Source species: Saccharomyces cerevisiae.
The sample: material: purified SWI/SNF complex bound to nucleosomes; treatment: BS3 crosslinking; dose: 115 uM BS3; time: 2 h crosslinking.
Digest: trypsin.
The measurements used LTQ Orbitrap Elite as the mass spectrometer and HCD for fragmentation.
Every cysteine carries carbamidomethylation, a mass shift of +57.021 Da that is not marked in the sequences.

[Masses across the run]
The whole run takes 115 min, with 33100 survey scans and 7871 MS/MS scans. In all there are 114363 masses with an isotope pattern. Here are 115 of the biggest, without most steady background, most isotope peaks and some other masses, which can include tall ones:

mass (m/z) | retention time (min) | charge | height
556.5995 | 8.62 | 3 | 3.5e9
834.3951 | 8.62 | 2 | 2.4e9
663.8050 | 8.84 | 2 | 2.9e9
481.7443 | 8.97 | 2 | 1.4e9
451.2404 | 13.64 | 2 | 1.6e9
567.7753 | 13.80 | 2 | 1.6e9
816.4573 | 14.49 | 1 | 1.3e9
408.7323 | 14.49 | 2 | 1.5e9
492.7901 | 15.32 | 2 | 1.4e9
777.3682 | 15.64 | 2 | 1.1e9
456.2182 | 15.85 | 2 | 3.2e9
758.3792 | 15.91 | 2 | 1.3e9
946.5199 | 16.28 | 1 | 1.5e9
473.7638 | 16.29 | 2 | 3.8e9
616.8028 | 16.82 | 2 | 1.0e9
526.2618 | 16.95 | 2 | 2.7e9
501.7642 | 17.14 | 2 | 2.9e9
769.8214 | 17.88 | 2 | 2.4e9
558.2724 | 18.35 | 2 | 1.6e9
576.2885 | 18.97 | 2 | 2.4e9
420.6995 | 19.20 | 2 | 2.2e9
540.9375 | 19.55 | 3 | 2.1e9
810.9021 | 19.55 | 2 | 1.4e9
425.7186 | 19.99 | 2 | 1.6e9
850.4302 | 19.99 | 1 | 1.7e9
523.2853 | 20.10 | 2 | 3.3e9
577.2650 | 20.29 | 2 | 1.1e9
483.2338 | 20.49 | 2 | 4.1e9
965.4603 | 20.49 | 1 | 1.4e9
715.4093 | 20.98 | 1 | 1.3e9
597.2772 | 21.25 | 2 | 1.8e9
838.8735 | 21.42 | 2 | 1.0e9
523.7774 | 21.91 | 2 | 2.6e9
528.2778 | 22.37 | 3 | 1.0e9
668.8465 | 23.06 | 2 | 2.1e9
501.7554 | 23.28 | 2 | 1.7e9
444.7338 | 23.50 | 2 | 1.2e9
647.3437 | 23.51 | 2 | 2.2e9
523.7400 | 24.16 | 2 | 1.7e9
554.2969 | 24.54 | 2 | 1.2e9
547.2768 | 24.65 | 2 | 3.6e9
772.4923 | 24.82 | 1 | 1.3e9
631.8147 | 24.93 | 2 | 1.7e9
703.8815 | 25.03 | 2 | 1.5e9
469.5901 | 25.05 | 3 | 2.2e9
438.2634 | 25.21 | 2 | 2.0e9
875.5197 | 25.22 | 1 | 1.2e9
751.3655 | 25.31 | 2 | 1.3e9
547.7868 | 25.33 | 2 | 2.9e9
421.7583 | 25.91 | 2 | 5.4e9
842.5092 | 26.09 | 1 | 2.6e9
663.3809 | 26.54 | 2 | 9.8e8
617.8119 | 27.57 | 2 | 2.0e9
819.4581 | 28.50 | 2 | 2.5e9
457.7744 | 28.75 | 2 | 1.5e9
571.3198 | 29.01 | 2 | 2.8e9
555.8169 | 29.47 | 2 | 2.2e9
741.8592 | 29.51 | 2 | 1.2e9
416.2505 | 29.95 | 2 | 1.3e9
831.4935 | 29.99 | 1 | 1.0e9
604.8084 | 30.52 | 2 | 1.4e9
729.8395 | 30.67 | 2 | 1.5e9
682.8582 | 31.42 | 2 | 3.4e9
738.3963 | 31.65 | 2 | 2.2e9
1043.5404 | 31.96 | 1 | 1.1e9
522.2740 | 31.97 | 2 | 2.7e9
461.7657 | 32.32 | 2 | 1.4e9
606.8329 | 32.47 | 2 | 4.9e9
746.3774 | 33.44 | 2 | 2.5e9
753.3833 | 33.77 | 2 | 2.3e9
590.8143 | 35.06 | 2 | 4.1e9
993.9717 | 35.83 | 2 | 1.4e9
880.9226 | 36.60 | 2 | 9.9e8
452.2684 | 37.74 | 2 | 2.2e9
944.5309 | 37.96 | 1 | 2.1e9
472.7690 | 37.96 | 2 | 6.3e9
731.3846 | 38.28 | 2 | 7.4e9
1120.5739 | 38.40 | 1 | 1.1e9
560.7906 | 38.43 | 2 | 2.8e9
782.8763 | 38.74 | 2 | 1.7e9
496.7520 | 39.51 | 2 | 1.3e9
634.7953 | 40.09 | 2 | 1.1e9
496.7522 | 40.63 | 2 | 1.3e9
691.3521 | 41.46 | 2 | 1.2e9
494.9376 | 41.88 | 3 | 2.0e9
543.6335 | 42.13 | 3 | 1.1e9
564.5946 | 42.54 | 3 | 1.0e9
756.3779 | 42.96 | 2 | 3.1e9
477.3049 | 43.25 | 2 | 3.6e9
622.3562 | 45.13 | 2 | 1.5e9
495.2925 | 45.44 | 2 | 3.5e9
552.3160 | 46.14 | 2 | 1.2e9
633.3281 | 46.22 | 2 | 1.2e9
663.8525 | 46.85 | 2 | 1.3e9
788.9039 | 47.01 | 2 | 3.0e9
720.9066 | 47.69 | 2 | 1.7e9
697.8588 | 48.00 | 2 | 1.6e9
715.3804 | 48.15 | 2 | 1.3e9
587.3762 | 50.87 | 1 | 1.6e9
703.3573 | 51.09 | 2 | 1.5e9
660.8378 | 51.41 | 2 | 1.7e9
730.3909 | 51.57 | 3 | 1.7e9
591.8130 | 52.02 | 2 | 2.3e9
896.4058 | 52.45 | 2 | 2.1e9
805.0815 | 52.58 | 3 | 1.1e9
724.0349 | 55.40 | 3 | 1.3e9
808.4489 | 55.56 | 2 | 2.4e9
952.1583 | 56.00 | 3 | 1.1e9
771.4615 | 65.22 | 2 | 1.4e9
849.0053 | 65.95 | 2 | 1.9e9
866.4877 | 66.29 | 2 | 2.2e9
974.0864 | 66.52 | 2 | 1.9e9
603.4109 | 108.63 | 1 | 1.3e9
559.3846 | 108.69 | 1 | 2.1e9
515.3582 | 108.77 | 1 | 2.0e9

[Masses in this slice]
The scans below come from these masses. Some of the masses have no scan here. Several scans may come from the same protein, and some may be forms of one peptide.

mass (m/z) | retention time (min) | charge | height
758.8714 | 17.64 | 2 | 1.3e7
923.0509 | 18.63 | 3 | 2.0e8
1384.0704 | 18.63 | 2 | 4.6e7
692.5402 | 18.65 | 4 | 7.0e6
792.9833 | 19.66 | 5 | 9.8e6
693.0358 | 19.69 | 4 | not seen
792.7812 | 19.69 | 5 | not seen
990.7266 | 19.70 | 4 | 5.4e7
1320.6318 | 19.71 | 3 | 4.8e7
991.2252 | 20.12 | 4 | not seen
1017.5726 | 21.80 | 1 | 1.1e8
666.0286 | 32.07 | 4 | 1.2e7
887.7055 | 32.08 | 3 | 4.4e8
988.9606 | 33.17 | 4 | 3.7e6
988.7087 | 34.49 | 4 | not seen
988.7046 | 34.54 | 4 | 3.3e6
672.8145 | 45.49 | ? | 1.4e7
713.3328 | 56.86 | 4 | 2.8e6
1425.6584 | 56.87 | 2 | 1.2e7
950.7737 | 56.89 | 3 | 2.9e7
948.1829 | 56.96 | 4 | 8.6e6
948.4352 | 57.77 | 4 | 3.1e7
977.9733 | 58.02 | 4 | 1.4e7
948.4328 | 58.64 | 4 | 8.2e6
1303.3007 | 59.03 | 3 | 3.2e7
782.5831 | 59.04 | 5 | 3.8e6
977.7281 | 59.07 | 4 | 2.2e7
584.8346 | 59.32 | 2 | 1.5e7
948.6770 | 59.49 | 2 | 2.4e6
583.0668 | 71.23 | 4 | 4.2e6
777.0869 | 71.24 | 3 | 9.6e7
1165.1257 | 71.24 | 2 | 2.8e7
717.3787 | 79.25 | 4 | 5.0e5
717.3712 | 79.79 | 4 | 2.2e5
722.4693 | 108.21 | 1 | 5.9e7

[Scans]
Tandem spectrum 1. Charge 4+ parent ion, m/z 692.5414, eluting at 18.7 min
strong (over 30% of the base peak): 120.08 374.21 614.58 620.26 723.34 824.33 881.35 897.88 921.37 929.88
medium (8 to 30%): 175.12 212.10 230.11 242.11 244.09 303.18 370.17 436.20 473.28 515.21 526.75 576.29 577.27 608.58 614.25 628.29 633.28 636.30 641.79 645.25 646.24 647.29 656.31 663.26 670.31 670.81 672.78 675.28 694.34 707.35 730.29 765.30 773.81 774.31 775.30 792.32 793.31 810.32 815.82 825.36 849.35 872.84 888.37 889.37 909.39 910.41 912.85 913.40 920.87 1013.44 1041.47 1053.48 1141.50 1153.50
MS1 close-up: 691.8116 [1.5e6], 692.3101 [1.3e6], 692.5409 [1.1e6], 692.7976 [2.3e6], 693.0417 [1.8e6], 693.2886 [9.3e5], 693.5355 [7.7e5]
Candidates: {"SSSASNEFVPNTSDNNNNSNNHNM[+15.9949]R": "probable"}
From: SWI/SNF chromatin-remodeling complex subunit SWI1 (SWI1, P09547)
Peak identities: 120.08 immonium F | 175.12 y1 | 212.10 internal PN | 244.09 b3-H2O | 436.20 y3 | 515.21 internal PNTSD | 620.26 y16+++ | 645.25 b7-H2O | 646.24 b7-NH3 | 663.26 b7 | 672.78 y11++ | 730.29 y12++ | 765.30 y13-NH3++ | 773.81 y13++ | 774.31 y13++ iso1 | 792.32 b8-H2O | 793.31 b8-NH3 | 810.32 b8 | 815.82 y14-NH3++ | 824.33 y14++ | 849.35 y15-CH4SO++ | 872.84 y15-NH3++ | 881.35 y15++ | 888.37 y7 | 897.88 y16-CH4SO++ | 909.39 b9 | 920.87 y16-H2O++ | 921.37 y16-NH3++ | 929.88 y16++

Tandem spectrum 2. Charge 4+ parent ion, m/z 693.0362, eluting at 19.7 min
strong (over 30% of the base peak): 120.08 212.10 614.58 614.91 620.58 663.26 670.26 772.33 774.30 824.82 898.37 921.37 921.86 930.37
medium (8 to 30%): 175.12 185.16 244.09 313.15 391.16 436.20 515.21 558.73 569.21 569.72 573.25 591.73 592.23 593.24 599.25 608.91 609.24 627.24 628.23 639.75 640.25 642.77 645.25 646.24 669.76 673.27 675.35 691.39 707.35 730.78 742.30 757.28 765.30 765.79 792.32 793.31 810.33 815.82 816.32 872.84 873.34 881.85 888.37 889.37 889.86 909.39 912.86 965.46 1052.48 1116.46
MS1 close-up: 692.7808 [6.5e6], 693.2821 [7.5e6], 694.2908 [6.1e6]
Candidates: {"SSSASNEFVPNTSDN[+0.9840]NNNSNNHNM[+15.9949]R with an M+1 precursor": "probable"}
From: SWI/SNF chromatin-remodeling complex subunit SWI1 (SWI1, P09547)
Peak identities: 120.08 immonium F | 175.12 y1 | 212.10 internal PN | 244.09 b3-H2O | 313.15 internal PNT | 391.16 internal NEF | 436.20 y3 | 515.21 internal PNTSD | 558.73 y9++ | 573.25 y4 | 620.58 y16+++ | 645.25 b7-H2O | 646.24 b7-NH3 | 663.26 b7 | 673.27 y11++ | 730.78 y12++ | 742.30 y13-CH4SO++ | 765.79 y13-NH3++ | 774.30 y13++ | 792.32 b8-H2O | 810.33 b8 | 815.82 y14-H2O++ | 816.32 y14-NH3++ | 824.82 y14++ | 872.84 y15-H2O++ | 873.34 y15-H2O++ iso1 | 881.85 y15++ | 888.37 y7 | 889.37 y7 iso1 | 898.37 y16-CH4SO++ | 909.39 b9 | 921.37 y16-H2O++ | 921.86 y16-NH3++ | 930.37 y16++ | 1116.46 y9

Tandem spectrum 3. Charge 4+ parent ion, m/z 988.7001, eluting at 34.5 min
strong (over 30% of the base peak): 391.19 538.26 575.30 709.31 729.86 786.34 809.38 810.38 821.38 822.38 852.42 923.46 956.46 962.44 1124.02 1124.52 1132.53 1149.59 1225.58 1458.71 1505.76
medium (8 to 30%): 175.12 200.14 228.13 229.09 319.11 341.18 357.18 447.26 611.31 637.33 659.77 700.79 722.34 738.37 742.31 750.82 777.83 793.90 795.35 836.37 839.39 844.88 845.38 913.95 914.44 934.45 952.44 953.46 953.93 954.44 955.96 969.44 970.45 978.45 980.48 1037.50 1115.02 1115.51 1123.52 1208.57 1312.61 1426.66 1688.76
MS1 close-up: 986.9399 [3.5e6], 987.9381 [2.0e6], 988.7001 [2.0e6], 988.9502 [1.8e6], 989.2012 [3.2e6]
Candidates: {"NNSN[+0.9840]N[+0.9840]KTSNNNNVTAVPAATPANTNNSTSNANTVFSER": "outside chance", "NNSN[+0.9840]NKTSNN[+0.9840]NNVTAVPAATPANTNNSTSNANTVFSER": "outside chance", "NNSNN[+0.9840]KTSNN[+0.9840]NNVTAVPAATPANTNNSTSNANTVFSER": "outside chance", "NNSN[+0.9840]NKTSNNN[+0.9840]NVTAVPAATPANTNNSTSNANTVFSER": "outside chance"}
The peaks do not settle the modification site.
From: SWI/SNF chromatin-remodeling complex subunit SWI1 (SWI1, P09547), if the peptide is right
Peak identities under the best match: 175.12 y1 | 229.09 b2 | 341.18 internal PAAT | 391.19 y3 | 538.26 y4 | 637.33 y5 | 659.77 b12++ | 700.79 b13-NH3++ | 709.31 b13++ | 738.37 y6 | 750.82 b14-H2O++ | 786.34 b15-H2O++ | 795.35 b15++ | 821.38 y15++ | 836.37 b16-NH3++ | 844.88 b16++ | 845.38 b16++ iso1 | 852.42 y7 | 923.46 y8 | 953.93 y18-NH3++ | 954.44 y18-NH3++ iso1 | 962.44 y18++ | 1037.50 y9 | 1123.52 y22-H2O++ | 1124.02 y22-NH3++ | 1124.52 y10 | 1132.53 y22++ | 1208.57 y11-NH3 | 1225.58 y11 | 1312.61 y12 | 1426.66 y13 | 1688.76 b16

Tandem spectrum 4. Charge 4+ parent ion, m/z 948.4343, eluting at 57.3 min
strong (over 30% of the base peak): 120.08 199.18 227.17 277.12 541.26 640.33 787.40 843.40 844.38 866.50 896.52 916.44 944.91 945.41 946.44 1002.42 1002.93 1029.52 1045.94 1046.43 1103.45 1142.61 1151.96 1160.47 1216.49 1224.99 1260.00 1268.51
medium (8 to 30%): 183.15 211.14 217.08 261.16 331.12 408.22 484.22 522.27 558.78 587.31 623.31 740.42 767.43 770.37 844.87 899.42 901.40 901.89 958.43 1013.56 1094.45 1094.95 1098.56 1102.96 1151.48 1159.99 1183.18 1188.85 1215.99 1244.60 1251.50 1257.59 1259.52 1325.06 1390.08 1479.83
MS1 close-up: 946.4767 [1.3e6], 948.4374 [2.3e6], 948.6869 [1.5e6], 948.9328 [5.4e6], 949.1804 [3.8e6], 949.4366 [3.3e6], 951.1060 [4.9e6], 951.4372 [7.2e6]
Candidates: {"ILPLSNEVFEISENN[+0.9840]SDSNSNNN[+0.9840]GNKDSSFNFNK": "outside chance", "ILPLSNEVFEISEN[+0.9840]NSDSNSNNN[+0.9840]GNKDSSFNFNK": "outside chance", "ILPLSNEVFEISENN[+0.9840]SDSNSN[+0.9840]NNGNKDSSFNFNK": "outside chance", "ILPLSNEVFEISENN[+0.9840]SDSNSNN[+0.9840]NGNKDSSFNFNK": "outside chance"}
The peaks do not settle the modification site.
From: SWI/SNF chromatin-remodeling complex subunit SWI1 (SWI1, P09547), if the peptide is right
Peak identities under the best match: 120.08 immonium F | 183.15 internal LP-CO | 199.18 a2 | 211.14 internal LP | 217.08 internal SE | 227.17 b2 | 261.16 y2 | 277.12 internal FE | 331.12 internal SNE | 408.22 y3 | 522.27 y4 | 541.26 internal PLSNE | 640.33 internal PLSNEV | 767.43 b7 | 843.40 y7 | 866.50 b8 | 901.40 y16++ | 944.91 y17++ | 945.41 y17++ iso1 | 958.43 y8 | 1002.42 y18++ | 1002.93 y18++ iso1 | 1013.56 b9 | 1045.94 y19++ | 1046.43 y19++ iso1 | 1094.45 y20-H2O++ | 1094.95 y20-NH3++ | 1103.45 y20++ | 1142.61 b10 | 1151.48 y21-H2O++ | 1151.96 y21-NH3++ | 1160.47 y21++ | 1188.85 y32+++ | 1215.99 y22-H2O++ | 1216.49 y22-NH3++ | 1224.99 y22++ | 1257.59 y11 | 1259.52 y23-H2O++ | 1260.00 y23-NH3++ | 1268.51 y23++ | 1325.06 y24++

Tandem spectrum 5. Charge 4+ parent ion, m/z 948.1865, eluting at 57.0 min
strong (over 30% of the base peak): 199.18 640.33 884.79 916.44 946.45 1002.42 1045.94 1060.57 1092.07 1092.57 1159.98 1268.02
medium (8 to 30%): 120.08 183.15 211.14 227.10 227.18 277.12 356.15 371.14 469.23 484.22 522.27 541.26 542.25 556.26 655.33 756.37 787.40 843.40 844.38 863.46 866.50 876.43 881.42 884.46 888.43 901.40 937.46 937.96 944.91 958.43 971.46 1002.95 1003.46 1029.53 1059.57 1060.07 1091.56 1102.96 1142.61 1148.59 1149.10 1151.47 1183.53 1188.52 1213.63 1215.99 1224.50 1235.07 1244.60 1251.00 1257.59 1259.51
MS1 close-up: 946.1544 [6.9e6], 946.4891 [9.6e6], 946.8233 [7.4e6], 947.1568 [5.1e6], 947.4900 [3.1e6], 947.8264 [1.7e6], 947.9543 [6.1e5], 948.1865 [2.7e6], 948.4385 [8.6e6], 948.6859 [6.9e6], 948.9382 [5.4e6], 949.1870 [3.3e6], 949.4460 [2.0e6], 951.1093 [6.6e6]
Candidates: {"ILPLSNEVFEISENNSDSNSNNN[+0.9840]GNKDSSFNFNK": "favoured", "ILPLSNEVFEISENNSDSNSN[+0.9840]NNGNKDSSFNFNK": "outside chance", "ILPLSNEVFEISENNSDSNSNN[+0.9840]NGNKDSSFNFNK": "outside chance", "ILPLSNEVFEISENNSDSN[+0.9840]SNNNGNKDSSFNFNK": "outside chance"}
The peaks do not settle the modification site.
From: SWI/SNF chromatin-remodeling complex subunit SWI1 (SWI1, P09547)
Peak identities under the best match: 120.08 immonium F | 199.18 a2 | 227.18 b2 | 522.27 y4 | 541.26 internal PLSNE | 640.33 internal PLSNEV | 756.37 y6 | 843.40 y7 | 866.50 b8 | 901.40 y16++ | 944.91 y17++ | 958.43 y8 | 1002.42 y18++ | 1045.94 y19++ | 1102.96 y20++ | 1142.61 b10 | 1151.47 y21-NH3++ | 1159.98 y21++ | 1183.53 y10-NH3 | 1188.52 y32+++ | 1215.99 y22-NH3++ | 1224.50 y22++ | 1257.59 y11 | 1259.51 y23-NH3++ | 1268.02 y23++

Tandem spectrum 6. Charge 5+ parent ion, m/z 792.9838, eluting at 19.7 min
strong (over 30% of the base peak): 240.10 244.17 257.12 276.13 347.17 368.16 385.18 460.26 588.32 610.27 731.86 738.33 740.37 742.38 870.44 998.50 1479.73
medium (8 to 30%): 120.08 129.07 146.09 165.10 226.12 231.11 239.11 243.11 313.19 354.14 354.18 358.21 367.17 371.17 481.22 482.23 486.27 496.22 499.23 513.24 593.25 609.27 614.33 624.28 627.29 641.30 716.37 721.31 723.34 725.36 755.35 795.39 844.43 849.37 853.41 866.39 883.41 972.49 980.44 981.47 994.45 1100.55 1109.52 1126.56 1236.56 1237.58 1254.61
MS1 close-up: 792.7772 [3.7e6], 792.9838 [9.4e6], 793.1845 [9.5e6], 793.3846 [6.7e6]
Candidates: {"FQALQQQQQQQQNQQQQNQQPQQQQQQQQNPK with an M+1 precursor": "uncertain", "FQALQQQQQQQQN[+0.9840]QQQQNQQPQQQQQQQQNPK": "outside chance", "FQALQQQQQQQQNQQQQN[+0.9840]QQPQQQQQQQQNPK": "outside chance"}
Deamidation and a 13C precursor both add about 1 Da.
From: SWI/SNF chromatin-remodeling complex subunit SWI1 (SWI1, P09547), if the peptide is right
Peak identities under the best match: 120.08 immonium F | 226.12 internal QP | 243.11 internal QN | 244.17 y2 | 257.12 internal QQ | 276.13 b2 | 313.19 internal QAL | 347.17 b3 | 354.18 internal QQP | 358.21 y3 | 371.17 internal QQN | 385.18 internal QQQ | 460.26 b4 | 486.27 y4 | 499.23 internal QQQN | 513.24 internal QQQQ | 588.32 b5 | 614.33 y5 | 716.37 b6 | 725.36 y6-NH3 | 731.86 y12-NH3++ | 740.37 y12++ | 742.38 y6 | 844.43 b7 | 853.41 y7-NH3 | 870.44 y7 | 972.49 b8 | 981.47 y8-NH3 | 998.50 y8 | 1100.55 b9 | 1126.56 y9 | 1254.61 y10 | 1479.73 y12

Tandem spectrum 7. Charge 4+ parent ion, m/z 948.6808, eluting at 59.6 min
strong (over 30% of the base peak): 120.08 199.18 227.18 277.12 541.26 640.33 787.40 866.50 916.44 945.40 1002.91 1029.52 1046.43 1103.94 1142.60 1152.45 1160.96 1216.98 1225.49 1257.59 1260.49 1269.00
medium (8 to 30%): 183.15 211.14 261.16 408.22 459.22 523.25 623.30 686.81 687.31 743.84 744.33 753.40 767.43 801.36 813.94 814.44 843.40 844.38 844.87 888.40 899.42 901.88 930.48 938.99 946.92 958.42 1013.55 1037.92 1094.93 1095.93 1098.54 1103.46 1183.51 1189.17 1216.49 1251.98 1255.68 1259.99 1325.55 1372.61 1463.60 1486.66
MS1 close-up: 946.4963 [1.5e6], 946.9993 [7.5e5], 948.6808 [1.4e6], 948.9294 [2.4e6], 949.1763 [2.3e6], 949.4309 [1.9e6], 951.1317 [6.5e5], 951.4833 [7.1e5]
Candidates: {"ILPLSNEVFEISENNSDSNSNNN[+0.9840]GNKDSSFNFNK with an M+2 precursor": "probable"}
From: SWI/SNF chromatin-remodeling complex subunit SWI1 (SWI1, P09547)
Peak identities: 120.08 immonium F | 199.18 a2 | 227.18 b2 | 261.16 y2 | 408.22 y3 | 541.26 internal PLSNE | 640.33 internal PLSNEV | 686.81 y12++ | 687.31 y12++ iso1 | 743.84 y13++ | 767.43 b7 | 843.40 y7 | 866.50 b8 | 958.42 y8 | 1142.60 b10 | 1255.68 b11 | 1257.59 y11 | 1372.61 y12 | 1486.66 y13

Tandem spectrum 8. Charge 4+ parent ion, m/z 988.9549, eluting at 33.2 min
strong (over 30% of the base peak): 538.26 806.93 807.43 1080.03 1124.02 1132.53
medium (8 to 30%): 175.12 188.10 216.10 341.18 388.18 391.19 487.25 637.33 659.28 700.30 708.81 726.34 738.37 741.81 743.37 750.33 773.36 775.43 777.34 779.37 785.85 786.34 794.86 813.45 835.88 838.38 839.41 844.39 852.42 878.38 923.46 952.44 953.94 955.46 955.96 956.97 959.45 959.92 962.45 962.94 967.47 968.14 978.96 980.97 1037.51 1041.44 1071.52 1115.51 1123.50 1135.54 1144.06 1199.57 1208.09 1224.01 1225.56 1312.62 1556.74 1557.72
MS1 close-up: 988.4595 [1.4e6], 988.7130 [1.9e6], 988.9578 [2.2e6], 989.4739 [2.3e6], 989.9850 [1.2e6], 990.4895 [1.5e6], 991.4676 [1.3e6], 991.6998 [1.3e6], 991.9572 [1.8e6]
Candidates: {"NNSNNKTSNN[+0.9840]NNVTAVPAATPANTNNSTSNANTVFSER with an M+2 precursor": "outside chance", "NNSNNKTSNNN[+0.9840]NVTAVPAATPANTNNSTSNANTVFSER with an M+2 precursor": "outside chance", "NNSNNKTSN[+0.9840]NNNVTAVPAATPANTNNSTSNANTVFSER with an M+2 precursor": "outside chance", "NNSNNKTSNNNN[+0.9840]VTAVPAATPANTNNSTSNANTVFSER with an M+2 precursor": "outside chance"}
From: SWI/SNF chromatin-remodeling complex subunit SWI1 (SWI1, P09547), if the peptide is right
Peak identities under the best match: 175.12 y1 | 341.18 internal PAAT | 391.19 y3 | 538.26 y4 | 637.33 y5 | 659.28 b12++ | 700.30 b13-NH3++ | 708.81 b13++ | 738.37 y6 | 750.33 b14-H2O++ | 773.36 b7 | 785.85 b15-H2O++ | 786.34 b15-NH3++ | 794.86 b15++ | 835.88 b16-NH3++ | 844.39 b16++ | 852.42 y7 | 878.38 y16++ | 923.46 y8 | 953.94 y18-NH3++ | 962.45 y18++ | 1037.51 y9 | 1123.50 y22-H2O++ | 1124.02 y22-NH3++ | 1132.53 y22++ | 1225.56 y11 | 1312.62 y12

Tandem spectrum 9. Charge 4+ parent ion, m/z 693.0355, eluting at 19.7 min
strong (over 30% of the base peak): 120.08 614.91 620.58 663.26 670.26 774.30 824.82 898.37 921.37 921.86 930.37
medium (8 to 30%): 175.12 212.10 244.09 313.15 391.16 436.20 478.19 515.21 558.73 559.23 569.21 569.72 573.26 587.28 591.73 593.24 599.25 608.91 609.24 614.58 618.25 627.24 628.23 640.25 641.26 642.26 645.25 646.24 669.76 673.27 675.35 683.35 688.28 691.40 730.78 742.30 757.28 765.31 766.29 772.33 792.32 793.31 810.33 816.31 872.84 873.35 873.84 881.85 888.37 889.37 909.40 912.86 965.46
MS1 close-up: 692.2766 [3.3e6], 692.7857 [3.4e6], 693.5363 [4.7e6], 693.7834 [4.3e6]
Candidates: {"SSSASNEFVPNTSDNN[+0.9840]NNSNNHNM[+15.9949]R with an M+1 precursor": "probable"}
From: SWI/SNF chromatin-remodeling complex subunit SWI1 (SWI1, P09547)
Peak identities: 120.08 immonium F | 175.12 y1 | 212.10 internal PN | 244.09 b3-H2O | 313.15 internal PNT | 391.16 internal NEF | 436.20 y3 | 478.19 internal SNEF | 515.21 internal PNTSD | 558.73 y9++ | 573.26 y4 | 620.58 y16+++ | 645.25 b7-H2O | 646.24 b7-NH3 | 663.26 b7 | 673.27 y11++ | 688.28 precursor-H2O++++ | 730.78 y12++ | 742.30 y13-CH4SO++ | 774.30 y13++ | 792.32 b8-H2O | 810.33 b8 | 816.31 y14-NH3++ | 824.82 y14++ | 872.84 y15-H2O++ | 873.35 y15-H2O++ iso1 | 881.85 y15++ | 888.37 y7 | 889.37 y7 iso1 | 898.37 y16-CH4SO++ | 909.40 b9 | 921.37 y16-H2O++ | 921.86 y16-NH3++ | 930.37 y16++

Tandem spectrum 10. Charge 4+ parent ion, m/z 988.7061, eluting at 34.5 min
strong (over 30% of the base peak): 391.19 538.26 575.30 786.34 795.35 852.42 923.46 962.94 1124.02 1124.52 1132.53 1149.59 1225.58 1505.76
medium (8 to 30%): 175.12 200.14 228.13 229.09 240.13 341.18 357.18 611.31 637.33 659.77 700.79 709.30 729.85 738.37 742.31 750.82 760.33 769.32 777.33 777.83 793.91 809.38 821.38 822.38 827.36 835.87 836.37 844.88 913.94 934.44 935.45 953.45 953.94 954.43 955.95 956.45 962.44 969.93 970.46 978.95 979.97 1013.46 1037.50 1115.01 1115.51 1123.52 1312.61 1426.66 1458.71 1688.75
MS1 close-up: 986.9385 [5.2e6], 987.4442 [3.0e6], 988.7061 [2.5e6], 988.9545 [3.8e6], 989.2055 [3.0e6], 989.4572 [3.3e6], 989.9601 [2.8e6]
Candidates: {"NNSN[+0.9840]NKTSNN[+0.9840]NNVTAVPAATPANTNNSTSNANTVFSER": "outside chance", "NNSN[+0.9840]N[+0.9840]KTSNNNNVTAVPAATPANTNNSTSNANTVFSER": "outside chance", "NNSNN[+0.9840]KTSNN[+0.9840]NNVTAVPAATPANTNNSTSNANTVFSER": "outside chance", "NNSN[+0.9840]NKTSNNN[+0.9840]NVTAVPAATPANTNNSTSNANTVFSER": "outside chance"}
The peaks do not settle the modification site.
From: SWI/SNF chromatin-remodeling complex subunit SWI1 (SWI1, P09547), if the peptide is right
Peak identities under the best match: 175.12 y1 | 229.09 b2 | 240.13 internal PAA | 341.18 internal PAAT | 391.19 y3 | 538.26 y4 | 637.33 y5 | 659.77 b12++ | 700.79 b13-NH3++ | 709.30 b13++ | 738.37 y6 | 750.82 b14-H2O++ | 786.34 b15-H2O++ | 795.35 b15++ | 821.38 y15++ | 835.87 b16-H2O++ | 836.37 b16-NH3++ | 844.88 b16++ | 852.42 y7 | 923.46 y8 | 953.45 y18-H2O++ | 953.94 y18-NH3++ | 954.43 y18-NH3++ iso1 | 962.44 y18++ | 962.94 y18++ iso1 | 1037.50 y9 | 1123.52 y22-H2O++ | 1124.02 y22-NH3++ | 1124.52 y10 | 1132.53 y22++ | 1225.58 y11 | 1312.61 y12 | 1426.66 y13 | 1688.75 b16

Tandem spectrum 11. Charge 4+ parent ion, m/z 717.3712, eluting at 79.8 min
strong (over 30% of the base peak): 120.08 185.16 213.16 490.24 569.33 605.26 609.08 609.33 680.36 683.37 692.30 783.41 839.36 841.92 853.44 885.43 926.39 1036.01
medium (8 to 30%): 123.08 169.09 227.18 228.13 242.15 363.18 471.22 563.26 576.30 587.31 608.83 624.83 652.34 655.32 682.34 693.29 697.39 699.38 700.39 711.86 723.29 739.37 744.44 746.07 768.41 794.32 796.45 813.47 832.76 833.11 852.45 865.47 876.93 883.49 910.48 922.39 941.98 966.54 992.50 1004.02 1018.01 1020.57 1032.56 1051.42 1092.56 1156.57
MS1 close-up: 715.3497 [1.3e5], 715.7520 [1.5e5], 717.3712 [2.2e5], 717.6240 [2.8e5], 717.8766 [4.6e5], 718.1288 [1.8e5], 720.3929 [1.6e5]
Candidates: {"VLINDQLSTISM[+15.9949]ILRNISFSDNNSR": "secure"}
From: SWI/SNF chromatin-remodeling complex subunit SWI1 (SWI1, P09547)
Peak identities: 120.08 immonium F | 185.16 a2 | 213.16 b2 | 227.18 internal LI | 228.13 internal IN | 242.15 internal QL | 471.22 internal INDQ | 490.24 y4 | 605.26 y5 | 655.32 y11++ | 683.37 b6 | 692.30 y6 | 711.86 y12++ | 768.41 y13++ | 796.45 b7 | 839.36 y7 | 841.92 y14++ | 853.44 y15-CH4SO++ | 865.47 b8-H2O | 876.93 y15-NH3++ | 883.49 b8 | 885.43 y15++ | 926.39 y8 | 941.98 y16++ | 966.54 b9-H2O | 992.50 y17++ | 1004.02 y18-CH4SO++ | 1036.01 y18++ | 1092.56 y19++

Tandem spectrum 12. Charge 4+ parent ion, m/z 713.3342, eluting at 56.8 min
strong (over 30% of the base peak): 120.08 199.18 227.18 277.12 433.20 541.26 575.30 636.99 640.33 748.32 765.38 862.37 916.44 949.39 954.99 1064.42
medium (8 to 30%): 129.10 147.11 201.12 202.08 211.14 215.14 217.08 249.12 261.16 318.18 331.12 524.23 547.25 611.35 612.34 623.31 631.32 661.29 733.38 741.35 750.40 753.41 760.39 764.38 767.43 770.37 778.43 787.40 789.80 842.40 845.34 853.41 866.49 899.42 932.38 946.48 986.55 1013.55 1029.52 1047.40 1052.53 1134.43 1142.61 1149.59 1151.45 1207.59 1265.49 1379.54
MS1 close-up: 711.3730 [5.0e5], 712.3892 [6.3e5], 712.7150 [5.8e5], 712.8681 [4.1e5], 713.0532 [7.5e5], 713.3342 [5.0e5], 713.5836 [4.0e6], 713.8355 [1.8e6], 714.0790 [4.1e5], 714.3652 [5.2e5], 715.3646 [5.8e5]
Candidates: {"ILPLSNEVFEISENNSDSNSNNN[+0.9840]GNK": "secure"}
From: SWI/SNF chromatin-remodeling complex subunit SWI1 (SWI1, P09547)
Peak identities: 120.08 immonium F | 129.10 y1-H2O | 147.11 y1 | 199.18 a2 | 201.12 internal LS | 202.08 internal SN | 211.14 internal LP | 217.08 internal SE | 227.18 b2 | 249.12 internal FE-CO | 261.16 y2 | 277.12 internal FE | 318.18 y3 | 331.12 internal SNE | 433.20 y4 | 541.26 internal PLSNE | 547.25 y5 | 640.33 internal PLSNEV | 661.29 y6 | 748.32 y7 | 750.40 b7-NH3 | 767.43 b7 | 789.80 y15-NH3++ | 845.34 y8-NH3 | 862.37 y8 | 866.49 b8 | 932.38 y9-NH3 | 949.39 y9 | 1013.55 b9 | 1047.40 y10-NH3 | 1064.42 y10 | 1134.43 y11-NH3 | 1142.61 b10 | 1151.45 y11 | 1265.49 y12 | 1379.54 y13

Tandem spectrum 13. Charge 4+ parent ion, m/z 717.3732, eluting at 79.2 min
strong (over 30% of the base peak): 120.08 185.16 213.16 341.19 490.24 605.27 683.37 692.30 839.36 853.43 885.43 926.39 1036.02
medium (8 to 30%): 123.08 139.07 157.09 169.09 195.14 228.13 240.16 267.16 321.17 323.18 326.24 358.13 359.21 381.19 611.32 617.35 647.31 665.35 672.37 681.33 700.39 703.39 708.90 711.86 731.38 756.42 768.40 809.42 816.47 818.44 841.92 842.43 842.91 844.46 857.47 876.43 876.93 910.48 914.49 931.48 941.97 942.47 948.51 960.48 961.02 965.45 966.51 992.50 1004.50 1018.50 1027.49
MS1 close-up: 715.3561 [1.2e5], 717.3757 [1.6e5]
Same precursor as scan 11. The peaks in common include that scan's y8, y12++, y13++, y14++, y15++, y16++, y17++ and y18++.
Candidates: {"VLINDQLSTISM[+15.9949]ILRNISFSDNNSR": "secure"}
From: SWI/SNF chromatin-remodeling complex subunit SWI1 (SWI1, P09547)
Peak identities: 120.08 immonium F | 185.16 a2 | 213.16 b2 | 228.13 internal IN | 326.24 b3 | 358.13 internal NDQ | 490.24 y4 | 605.27 y5 | 683.37 b6 | 692.30 y6 | 711.86 y12++ | 768.40 y13++ | 839.36 y7 | 841.92 y14++ | 842.43 y14++ iso1 | 853.43 y15-CH4SO++ | 857.47 b15++ | 876.43 y15-H2O++ | 876.93 y15-NH3++ | 885.43 y15++ | 914.49 b16++ | 926.39 y8 | 941.97 y16++ | 942.47 y16++ iso1 | 966.51 b9-H2O | 992.50 y17++ | 1027.49 y18-NH3++ | 1036.02 y18++

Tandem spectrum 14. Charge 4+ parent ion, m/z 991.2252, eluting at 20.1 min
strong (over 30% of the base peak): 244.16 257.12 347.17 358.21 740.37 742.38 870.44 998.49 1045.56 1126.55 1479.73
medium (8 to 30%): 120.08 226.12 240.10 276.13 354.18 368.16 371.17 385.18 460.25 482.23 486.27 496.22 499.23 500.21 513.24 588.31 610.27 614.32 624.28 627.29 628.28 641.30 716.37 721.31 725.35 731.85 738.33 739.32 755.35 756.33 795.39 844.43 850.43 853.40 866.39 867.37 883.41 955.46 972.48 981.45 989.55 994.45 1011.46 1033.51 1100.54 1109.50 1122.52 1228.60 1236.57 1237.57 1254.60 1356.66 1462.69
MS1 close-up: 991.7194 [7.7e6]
Candidates: {"FQALQQQQQQQQNQQQQN[+0.9840]QQPQQQQQQQQNPK with an M+1 precursor": "uncertain", "FQALQQQQQQQQNQQ[+0.9840]QQNQQPQQQQQQQQNPK with an M+1 precursor": "outside chance"}
From: SWI/SNF chromatin-remodeling complex subunit SWI1 (SWI1, P09547), if the peptide is right
Peak identities under the best match: 120.08 immonium F | 226.12 internal QP | 244.16 y2 | 257.12 internal QQ | 276.13 b2 | 347.17 b3 | 354.18 internal QQP | 358.21 y3 | 371.17 internal QQN | 385.18 internal QQQ | 460.25 b4 | 482.23 internal QQPQ | 486.27 y4 | 499.23 internal QQQN | 513.24 internal QQQQ | 588.31 b5 | 614.32 y5 | 716.37 b6 | 731.85 y12-NH3++ | 740.37 y12++ | 742.38 y6 | 844.43 b7 | 870.44 y7 | 955.46 b8-NH3 | 972.48 b8 | 981.45 y16-NH3++ | 1100.54 b9 | 1109.50 y18-NH3++ | 1126.55 y9 | 1228.60 b10 | 1254.60 y10 | 1356.66 b11 | 1462.69 y12-NH3 | 1479.73 y12

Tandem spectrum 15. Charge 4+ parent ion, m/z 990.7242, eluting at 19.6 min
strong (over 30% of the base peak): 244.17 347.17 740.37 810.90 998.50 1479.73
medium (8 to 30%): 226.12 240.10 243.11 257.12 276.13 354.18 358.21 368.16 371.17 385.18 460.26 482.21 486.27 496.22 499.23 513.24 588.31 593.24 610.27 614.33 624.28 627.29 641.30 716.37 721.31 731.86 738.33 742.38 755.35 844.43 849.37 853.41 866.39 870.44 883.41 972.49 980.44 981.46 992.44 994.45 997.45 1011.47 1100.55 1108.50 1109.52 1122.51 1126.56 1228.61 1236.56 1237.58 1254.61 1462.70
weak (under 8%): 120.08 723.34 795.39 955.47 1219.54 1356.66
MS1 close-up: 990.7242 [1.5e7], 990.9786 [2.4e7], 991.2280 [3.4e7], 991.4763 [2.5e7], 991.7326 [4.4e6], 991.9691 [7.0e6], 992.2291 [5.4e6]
Candidates: {"FQALQQQQQQQQNQQQQNQQPQQQQQQQQNPK": "secure"}
From: SWI/SNF chromatin-remodeling complex subunit SWI1 (SWI1, P09547)
Peak identities: 120.08 immonium F | 226.12 internal QP | 243.11 internal QN | 244.17 y2 | 257.12 internal QQ | 276.13 b2 | 347.17 b3 | 354.18 internal QQP | 358.21 y3 | 371.17 internal QQN | 385.18 internal QQQ | 460.26 b4 | 486.27 y4 | 499.23 internal QQQN | 513.24 internal QQQQ | 588.31 b5 | 614.33 y5 | 716.37 b6 | 731.86 y12-NH3++ | 740.37 y12++ | 742.38 y6 | 844.43 b7 | 853.41 y7-NH3 | 870.44 y7 | 955.47 b8-NH3 | 972.49 b8 | 998.50 y8 | 1100.55 b9 | 1126.56 y9 | 1228.61 b10 | 1254.61 y10 | 1356.66 b11 | 1462.70 y12-NH3 | 1479.73 y12

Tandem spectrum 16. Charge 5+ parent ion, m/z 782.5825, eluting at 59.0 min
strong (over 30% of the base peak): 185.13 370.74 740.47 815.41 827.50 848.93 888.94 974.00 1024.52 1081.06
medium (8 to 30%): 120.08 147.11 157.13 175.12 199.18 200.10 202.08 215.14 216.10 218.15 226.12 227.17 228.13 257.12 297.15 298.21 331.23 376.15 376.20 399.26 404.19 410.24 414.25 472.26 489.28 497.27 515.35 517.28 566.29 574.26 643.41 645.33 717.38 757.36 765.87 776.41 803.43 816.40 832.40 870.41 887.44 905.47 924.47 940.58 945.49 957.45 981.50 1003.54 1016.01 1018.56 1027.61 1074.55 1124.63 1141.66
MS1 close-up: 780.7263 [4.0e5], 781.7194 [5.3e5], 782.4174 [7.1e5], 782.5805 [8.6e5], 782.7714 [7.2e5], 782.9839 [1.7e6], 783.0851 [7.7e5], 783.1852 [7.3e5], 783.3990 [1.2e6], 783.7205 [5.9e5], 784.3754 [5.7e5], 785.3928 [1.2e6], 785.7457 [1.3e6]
Candidates: {"AANFIQNQSPQFNSPYDSNNSNTNLNSLSPQAILAK with an M+1 precursor": "outside chance", "AANFIQNQSPQFN[+0.9840]SPYDSNNSNTNLNSLSPQAILAK": "outside chance", "AANFIQNQSPQFNSPYDSNNSNTN[+0.9840]LNSLSPQAILAK": "outside chance", "AANFIQNQSPQFNSPYDSNNSN[+0.9840]TNLNSLSPQAILAK": "outside chance"}
Deamidation and a 13C precursor both add about 1 Da.
From: SWI/SNF chromatin-remodeling complex subunit SWI1 (SWI1, P09547), if the peptide is right
Peak identities under the best match: 120.08 immonium F | 147.11 y1 | 218.15 y2 | 257.12 b3 | 297.15 internal PQA | 298.21 internal AIL | 331.23 y3 | 370.74 y7++ | 376.15 internal PYD | 376.20 a4 | 404.19 b4 | 410.24 internal PQAI | 414.25 y8++ | 489.28 a5 | 515.35 y5 | 517.28 b5 | 574.26 internal PQFNS | 643.41 y6 | 645.33 b6 | 740.47 y7 | 827.50 y8 | 870.41 b8-NH3 | 887.44 b8 | 940.58 y9 | 1027.61 y10 | 1124.63 y11-NH3 | 1141.66 y11

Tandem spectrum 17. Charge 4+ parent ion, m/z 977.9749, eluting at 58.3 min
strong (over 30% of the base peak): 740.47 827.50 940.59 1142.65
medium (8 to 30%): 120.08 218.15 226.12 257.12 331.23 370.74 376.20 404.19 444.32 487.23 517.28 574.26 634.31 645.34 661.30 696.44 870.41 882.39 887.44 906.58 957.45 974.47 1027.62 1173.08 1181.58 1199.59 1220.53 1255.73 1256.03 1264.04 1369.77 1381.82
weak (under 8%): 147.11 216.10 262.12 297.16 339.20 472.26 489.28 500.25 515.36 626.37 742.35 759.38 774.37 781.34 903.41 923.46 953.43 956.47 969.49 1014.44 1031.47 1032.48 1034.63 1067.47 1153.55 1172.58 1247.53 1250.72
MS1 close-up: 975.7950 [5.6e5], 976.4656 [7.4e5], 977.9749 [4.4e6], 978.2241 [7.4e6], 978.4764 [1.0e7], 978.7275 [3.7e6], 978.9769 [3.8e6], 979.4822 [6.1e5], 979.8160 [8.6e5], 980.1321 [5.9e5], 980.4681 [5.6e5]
Candidates: {"AANFIQNQSPQFNSPYDSNNSNTNLN[+0.9840]SLSPQAILAK": "secure"}
From: SWI/SNF chromatin-remodeling complex subunit SWI1 (SWI1, P09547)
Peak identities: 120.08 immonium F | 147.11 y1 | 216.10 internal QS | 218.15 y2 | 226.12 internal PQ | 257.12 b3 | 262.12 internal NF | 297.16 internal PQA | 331.23 y3 | 370.74 y7++ | 376.20 a4 | 404.19 b4 | 444.32 y4 | 487.23 internal PQFN | 489.28 a5 | 500.25 b5-NH3 | 515.36 y5 | 517.28 b5 | 574.26 internal PQFNS | 645.34 b6 | 740.47 y7 | 742.35 b7-NH3 | 759.38 b7 | 827.50 y8 | 870.41 b8-NH3 | 887.44 b8 | 940.59 y9 | 956.47 b9-H2O | 957.45 b9-NH3 | 974.47 b9 | 1027.62 y10 | 1142.65 y11 | 1172.58 y22-H2O++ | 1173.08 y22-NH3++ | 1181.58 y22++ | 1199.59 b11 | 1255.73 y12 | 1369.77 y13

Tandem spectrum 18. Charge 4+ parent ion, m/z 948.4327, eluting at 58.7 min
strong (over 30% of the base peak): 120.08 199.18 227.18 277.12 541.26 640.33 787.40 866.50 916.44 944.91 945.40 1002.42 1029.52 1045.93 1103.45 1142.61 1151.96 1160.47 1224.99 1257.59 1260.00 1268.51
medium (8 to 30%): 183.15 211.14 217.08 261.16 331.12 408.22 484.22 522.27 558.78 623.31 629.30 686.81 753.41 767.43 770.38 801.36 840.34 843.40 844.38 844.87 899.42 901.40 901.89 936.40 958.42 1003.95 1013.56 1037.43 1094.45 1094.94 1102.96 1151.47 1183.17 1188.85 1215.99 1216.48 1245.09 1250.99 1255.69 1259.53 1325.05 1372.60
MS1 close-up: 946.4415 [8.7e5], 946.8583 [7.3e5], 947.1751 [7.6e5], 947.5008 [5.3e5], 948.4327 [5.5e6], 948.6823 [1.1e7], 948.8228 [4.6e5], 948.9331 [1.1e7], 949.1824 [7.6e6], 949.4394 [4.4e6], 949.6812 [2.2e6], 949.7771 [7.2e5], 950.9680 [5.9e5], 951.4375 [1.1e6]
Against scan 12, the neutral mass is about 940.39 Da heavier. Recurring here: scan 12's b2, b7, b8, b9, b10 and y2.
Candidates: {"ILPLSNEVFEISENN[+0.9840]SDSNSNNN[+0.9840]GNKDSSFNFNK": "uncertain", "ILPLSNEVFEISEN[+0.9840]NSDSNSNNN[+0.9840]GNKDSSFNFNK": "uncertain"}
The peaks do not settle the modification site.
From: SWI/SNF chromatin-remodeling complex subunit SWI1 (SWI1, P09547)
Peak identities under the best match: 120.08 immonium F | 183.15 internal LP-CO | 199.18 a2 | 211.14 internal LP | 217.08 internal SE | 227.18 b2 | 261.16 y2 | 277.12 internal FE | 331.12 internal SNE | 408.22 y3 | 522.27 y4 | 541.26 internal PLSNE | 629.30 y11++ | 640.33 internal PLSNEV | 686.81 y12++ | 767.43 b7 | 843.40 y7 | 866.50 b8 | 901.40 y16++ | 901.89 y16++ iso1 | 936.40 y17-NH3++ | 944.91 y17++ | 945.40 y17++ iso1 | 958.42 y8 | 1002.42 y18++ | 1013.56 b9 | 1037.43 y19-NH3++ | 1045.93 y19++ | 1094.45 y20-H2O++ | 1094.94 y20-NH3++ | 1103.45 y20++ | 1142.61 b10 | 1151.47 y21-H2O++ | 1151.96 y21-NH3++ | 1160.47 y21++ | 1188.85 y32+++ | 1215.99 y22-H2O++ | 1216.48 y22-NH3++ | 1224.99 y22++ | 1255.69 b11 | 1257.59 y11 | 1260.00 y23-NH3++ | 1268.51 y23++ | 1325.05 y24++ | 1372.60 y12

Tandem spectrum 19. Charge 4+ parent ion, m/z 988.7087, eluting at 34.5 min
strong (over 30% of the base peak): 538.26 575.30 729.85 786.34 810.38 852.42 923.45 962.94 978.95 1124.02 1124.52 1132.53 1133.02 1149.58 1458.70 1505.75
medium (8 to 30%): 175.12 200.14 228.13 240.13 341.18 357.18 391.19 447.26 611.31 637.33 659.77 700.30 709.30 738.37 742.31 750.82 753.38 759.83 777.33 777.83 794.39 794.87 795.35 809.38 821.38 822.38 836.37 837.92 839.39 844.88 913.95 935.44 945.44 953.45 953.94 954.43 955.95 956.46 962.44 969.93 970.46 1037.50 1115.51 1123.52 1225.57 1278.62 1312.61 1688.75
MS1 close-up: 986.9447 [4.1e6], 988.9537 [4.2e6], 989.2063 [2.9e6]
Candidates: none found

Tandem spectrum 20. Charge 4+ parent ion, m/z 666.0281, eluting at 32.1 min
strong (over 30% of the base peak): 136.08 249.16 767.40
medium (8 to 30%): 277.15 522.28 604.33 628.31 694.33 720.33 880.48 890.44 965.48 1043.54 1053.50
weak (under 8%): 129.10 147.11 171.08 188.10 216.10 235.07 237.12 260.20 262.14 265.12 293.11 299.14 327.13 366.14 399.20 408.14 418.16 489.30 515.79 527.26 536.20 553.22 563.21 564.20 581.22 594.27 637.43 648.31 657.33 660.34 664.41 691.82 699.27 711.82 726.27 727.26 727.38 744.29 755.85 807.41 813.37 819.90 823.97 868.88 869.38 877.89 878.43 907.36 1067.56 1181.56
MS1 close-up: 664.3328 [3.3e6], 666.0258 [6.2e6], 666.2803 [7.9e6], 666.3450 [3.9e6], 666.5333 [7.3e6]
Candidates: {"NTSDYYYEDAGSNQYYVTQHDK": "secure"}
From: SWI/SNF chromatin-remodeling complex subunit SWI1 (SWI1, P09547)
Peak identities: 129.10 y1-H2O | 136.08 immonium Y | 147.11 y1 | 188.10 a2 | 216.10 b2 | 262.14 y2 | 399.20 y3 | 408.14 internal YED | 418.16 b4 | 527.26 y4 | 553.22 a5 | 563.21 b5-H2O | 564.20 b5-NH3 | 581.22 b5 | 628.31 y5 | 691.82 y11++ | 711.82 y12-NH3++ | 720.33 y12++ | 726.27 b6-H2O | 727.26 b6-NH3 | 727.38 y6 | 744.29 b6 | 755.85 y13++ | 813.37 y14++ | 868.88 y15-H2O++ | 869.38 y15-H2O++ iso1 | 877.89 y15++ | 890.44 y7 | 1053.50 y8 | 1181.56 y9

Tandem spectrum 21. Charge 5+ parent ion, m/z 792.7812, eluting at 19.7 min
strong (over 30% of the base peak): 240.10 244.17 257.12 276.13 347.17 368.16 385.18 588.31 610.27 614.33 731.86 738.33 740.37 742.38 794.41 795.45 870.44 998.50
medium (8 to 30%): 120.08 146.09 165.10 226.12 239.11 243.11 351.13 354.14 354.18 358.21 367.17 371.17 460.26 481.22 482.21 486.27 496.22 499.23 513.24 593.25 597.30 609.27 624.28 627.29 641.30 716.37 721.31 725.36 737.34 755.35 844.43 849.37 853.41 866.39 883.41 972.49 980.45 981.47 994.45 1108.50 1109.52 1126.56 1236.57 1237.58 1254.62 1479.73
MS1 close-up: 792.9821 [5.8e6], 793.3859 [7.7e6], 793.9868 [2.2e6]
The same neutral mass as scan 15, in a different charge state and at about the same time. Recurring here: that scan's y5, y6, y7, y8, y9, y10, y12 and y12++.
Candidates: {"FQALQQQQQQQQNQQQQNQQPQQQQQQQQNPK": "secure"}
From: SWI/SNF chromatin-remodeling complex subunit SWI1 (SWI1, P09547)
Peak identities: 120.08 immonium F | 226.12 internal QP | 243.11 internal QN | 244.17 y2 | 257.12 internal QQ | 276.13 b2 | 347.17 b3 | 354.18 internal QQP | 358.21 y3 | 371.17 internal QQN | 385.18 internal QQQ | 460.26 b4 | 486.27 y4 | 499.23 internal QQQN | 513.24 internal QQQQ | 588.31 b5 | 597.30 y5-NH3 | 614.33 y5 | 716.37 b6 | 725.36 y6-NH3 | 731.86 y12-NH3++ | 740.37 y12++ | 742.38 y6 | 844.43 b7 | 853.41 y7-NH3 | 870.44 y7 | 972.49 b8 | 981.47 y8-NH3 | 998.50 y8 | 1109.52 y9-NH3 | 1126.56 y9 | 1237.58 y10-NH3 | 1254.62 y10 | 1479.73 y12

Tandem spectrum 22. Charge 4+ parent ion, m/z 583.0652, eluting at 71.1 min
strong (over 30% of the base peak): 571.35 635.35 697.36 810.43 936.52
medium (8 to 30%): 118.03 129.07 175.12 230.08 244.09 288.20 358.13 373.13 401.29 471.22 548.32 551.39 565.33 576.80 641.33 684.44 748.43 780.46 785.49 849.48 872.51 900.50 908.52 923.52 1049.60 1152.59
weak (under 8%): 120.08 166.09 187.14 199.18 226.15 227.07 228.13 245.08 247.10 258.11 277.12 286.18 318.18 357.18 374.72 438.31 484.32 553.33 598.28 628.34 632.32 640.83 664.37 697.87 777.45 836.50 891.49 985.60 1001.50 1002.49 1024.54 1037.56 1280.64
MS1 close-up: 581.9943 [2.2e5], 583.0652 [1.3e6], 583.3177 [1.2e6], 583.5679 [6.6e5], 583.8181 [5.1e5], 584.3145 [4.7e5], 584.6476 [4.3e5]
Candidates: {"GAEDPKVLINDQLSTISM[+15.9949]ILR": "secure"}
From: SWI/SNF chromatin-remodeling complex subunit SWI1 (SWI1, P09547)
Peak identities: 129.07 b2 | 175.12 y1 | 226.15 internal PK | 227.07 internal ED-H2O | 228.13 internal IN | 230.08 internal ND | 244.09 internal DQ | 245.08 internal ED | 258.11 b3 | 286.18 y5-CH4SO++ | 288.20 y2 | 318.18 y5++ | 358.13 internal NDQ | 373.13 b4 | 374.72 y6++ | 401.29 y3 | 438.31 internal PKVL | 471.22 internal INDQ | 484.32 y4-CH4SO | 548.32 y4 | 551.39 internal PKVLI | 571.35 y5-CH4SO | 576.80 b11++ | 598.28 b6 | 632.32 b12-NH3++ | 635.35 y5 | 640.83 b12++ | 641.33 b12++ iso1 | 684.44 y6-CH4SO | 697.36 b7 | 748.43 y6 | 785.49 y7-CH4SO | 810.43 b8 | 849.48 y7 | 923.52 b9 | 936.52 y8 | 985.60 y9-CH4SO | 1037.56 b10 | 1049.60 y9 | 1152.59 b11 | 1280.64 b12

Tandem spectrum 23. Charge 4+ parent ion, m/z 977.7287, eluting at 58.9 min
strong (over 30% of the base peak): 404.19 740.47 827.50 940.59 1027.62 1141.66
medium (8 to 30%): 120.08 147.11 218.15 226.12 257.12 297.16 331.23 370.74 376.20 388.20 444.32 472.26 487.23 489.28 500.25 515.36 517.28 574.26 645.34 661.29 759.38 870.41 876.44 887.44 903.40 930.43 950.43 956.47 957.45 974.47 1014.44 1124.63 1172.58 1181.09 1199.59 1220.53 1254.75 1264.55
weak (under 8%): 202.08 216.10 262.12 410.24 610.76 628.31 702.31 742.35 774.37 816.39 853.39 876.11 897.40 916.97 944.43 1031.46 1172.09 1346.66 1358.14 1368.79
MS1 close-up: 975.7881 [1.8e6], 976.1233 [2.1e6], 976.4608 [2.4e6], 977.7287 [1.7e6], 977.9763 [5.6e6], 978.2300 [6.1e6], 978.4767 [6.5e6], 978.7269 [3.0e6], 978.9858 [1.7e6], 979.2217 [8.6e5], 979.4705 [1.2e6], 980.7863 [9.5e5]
Relative to scan 17, the neutral mass is about 0.98 Da lighter. The peaks in common include scan 17's y3, y4, y5, y7, y7++, y8, y9 and y10. Moved by the same mass, divided by the ion's charge: that scan's y11 to 1141.66, y12 to 1254.75, y13 to 1368.79, y22++ to 1181.09.
Candidates: {"AANFIQNQSPQFNSPYDSNNSNTNLNSLSPQAILAK": "secure"}
From: SWI/SNF chromatin-remodeling complex subunit SWI1 (SWI1, P09547)
Peak identities: 120.08 immonium F | 147.11 y1 | 202.08 internal NS | 216.10 internal QS | 218.15 y2 | 226.12 internal PQ | 257.12 b3 | 262.12 internal NF | 297.16 internal PQA | 331.23 y3 | 370.74 y7++ | 376.20 a4 | 404.19 b4 | 410.24 internal PQAI | 444.32 y4 | 487.23 internal PQFN | 489.28 a5 | 500.25 b5-NH3 | 515.36 y5 | 517.28 b5 | 574.26 internal PQFNS | 628.31 b6-NH3 | 645.34 b6 | 740.47 y7 | 742.35 b7-NH3 | 759.38 b7 | 827.50 y8 | 870.41 b8-NH3 | 887.44 b8 | 940.59 y9 | 956.47 b9-H2O | 957.45 b9-NH3 | 974.47 b9 | 1027.62 y10 | 1124.63 y11-NH3 | 1141.66 y11 | 1172.09 y22-H2O++ | 1172.58 y22-NH3++ | 1181.09 y22++ | 1199.59 b11 | 1254.75 y12 | 1346.66 b12 | 1368.79 y13

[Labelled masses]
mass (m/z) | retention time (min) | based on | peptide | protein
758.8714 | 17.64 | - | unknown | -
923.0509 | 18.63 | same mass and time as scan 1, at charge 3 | SSSASNEFVPNTSDNNNNSNNHNM[+15.9949]R | SWI1
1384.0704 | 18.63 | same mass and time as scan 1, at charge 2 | SSSASNEFVPNTSDNNNNSNNHNM[+15.9949]R | SWI1
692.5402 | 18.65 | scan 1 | SSSASNEFVPNTSDNNNNSNNHNM[+15.9949]R | SWI1
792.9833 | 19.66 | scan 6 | FQALQQQQQQQQNQQQQNQQPQQQQQQQQNPK with an M+1 precursor (uncertain) | SWI1, if the peptide is right
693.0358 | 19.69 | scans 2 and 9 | SSSASNEFVPNTSDN[+0.9840]NNNSNNHNM[+15.9949]R with an M+1 precursor | SWI1
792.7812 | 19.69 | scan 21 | FQALQQQQQQQQNQQQQNQQPQQQQQQQQNPK | SWI1
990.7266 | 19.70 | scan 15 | FQALQQQQQQQQNQQQQNQQPQQQQQQQQNPK | SWI1
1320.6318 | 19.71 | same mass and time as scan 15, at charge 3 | FQALQQQQQQQQNQQQQNQQPQQQQQQQQNPK | SWI1
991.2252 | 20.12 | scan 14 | FQALQQQQQQQQNQQQQN[+0.9840]QQPQQQQQQQQNPK with an M+1 precursor (uncertain) | SWI1, if the peptide is right
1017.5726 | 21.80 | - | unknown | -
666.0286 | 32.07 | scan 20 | NTSDYYYEDAGSNQYYVTQHDK | SWI1
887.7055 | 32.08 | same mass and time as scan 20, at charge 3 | NTSDYYYEDAGSNQYYVTQHDK | SWI1
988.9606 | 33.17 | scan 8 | NNSNNKTSNN[+0.9840]NNVTAVPAATPANTNNSTSNANTVFSER with an M+2 precursor (only a guess) | SWI1, if the peptide is right
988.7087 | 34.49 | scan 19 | unknown | -
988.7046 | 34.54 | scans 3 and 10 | NNSN[+0.9840]N[+0.9840]KTSNNNNVTAVPAATPANTNNSTSNANTVFSER (only a guess) | SWI1, if the peptide is right
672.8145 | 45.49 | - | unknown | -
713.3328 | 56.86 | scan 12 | ILPLSNEVFEISENNSDSNSNNN[+0.9840]GNK | SWI1
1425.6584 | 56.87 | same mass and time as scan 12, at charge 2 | ILPLSNEVFEISENNSDSNSNNN[+0.9840]GNK | SWI1
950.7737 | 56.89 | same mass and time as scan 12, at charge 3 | ILPLSNEVFEISENNSDSNSNNN[+0.9840]GNK | SWI1
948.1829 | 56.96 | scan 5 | ILPLSNEVFEISENNSDSNSNNN[+0.9840]GNKDSSFNFNK (site uncertain) | SWI1
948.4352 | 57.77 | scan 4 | ILPLSNEVFEISENN[+0.9840]SDSNSNNN[+0.9840]GNKDSSFNFNK (only a guess) | SWI1, if the peptide is right
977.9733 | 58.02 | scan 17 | AANFIQNQSPQFNSPYDSNNSNTNLN[+0.9840]SLSPQAILAK | SWI1
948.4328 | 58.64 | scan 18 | ILPLSNEVFEISENN[+0.9840]SDSNSNNN[+0.9840]GNKDSSFNFNK (site uncertain) | SWI1
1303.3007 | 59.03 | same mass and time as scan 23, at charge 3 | AANFIQNQSPQFNSPYDSNNSNTNLNSLSPQAILAK | SWI1
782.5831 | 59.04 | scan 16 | AANFIQNQSPQFNSPYDSNNSNTNLNSLSPQAILAK with an M+1 precursor (only a guess) | SWI1, if the peptide is right
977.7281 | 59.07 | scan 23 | AANFIQNQSPQFNSPYDSNNSNTNLNSLSPQAILAK | SWI1
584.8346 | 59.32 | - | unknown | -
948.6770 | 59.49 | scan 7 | ILPLSNEVFEISENNSDSNSNNN[+0.9840]GNKDSSFNFNK with an M+2 precursor | SWI1
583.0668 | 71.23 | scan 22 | GAEDPKVLINDQLSTISM[+15.9949]ILR | SWI1
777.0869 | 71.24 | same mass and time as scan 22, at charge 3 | GAEDPKVLINDQLSTISM[+15.9949]ILR | SWI1
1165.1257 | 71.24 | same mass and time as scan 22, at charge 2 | GAEDPKVLINDQLSTISM[+15.9949]ILR | SWI1
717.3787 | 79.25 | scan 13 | VLINDQLSTISM[+15.9949]ILRNISFSDNNSR | SWI1
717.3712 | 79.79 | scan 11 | VLINDQLSTISM[+15.9949]ILRNISFSDNNSR | SWI1
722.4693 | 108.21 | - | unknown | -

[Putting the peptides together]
- Scans 1, 2, 5, 7, 9, 11, 12, 13, 15, 17, 18, 20, 21, 22 and 23: 8 peptides of SWI/SNF chromatin-remodeling complex subunit SWI1 (SWI1, P09547). These scans cover residues 132-167, 267-291, 344-375, 773-794, 906-936 and 1154-1187 of its 1314 residues. Scans 3, 4, 6, 8, 10, 14 and 16 may belong here too.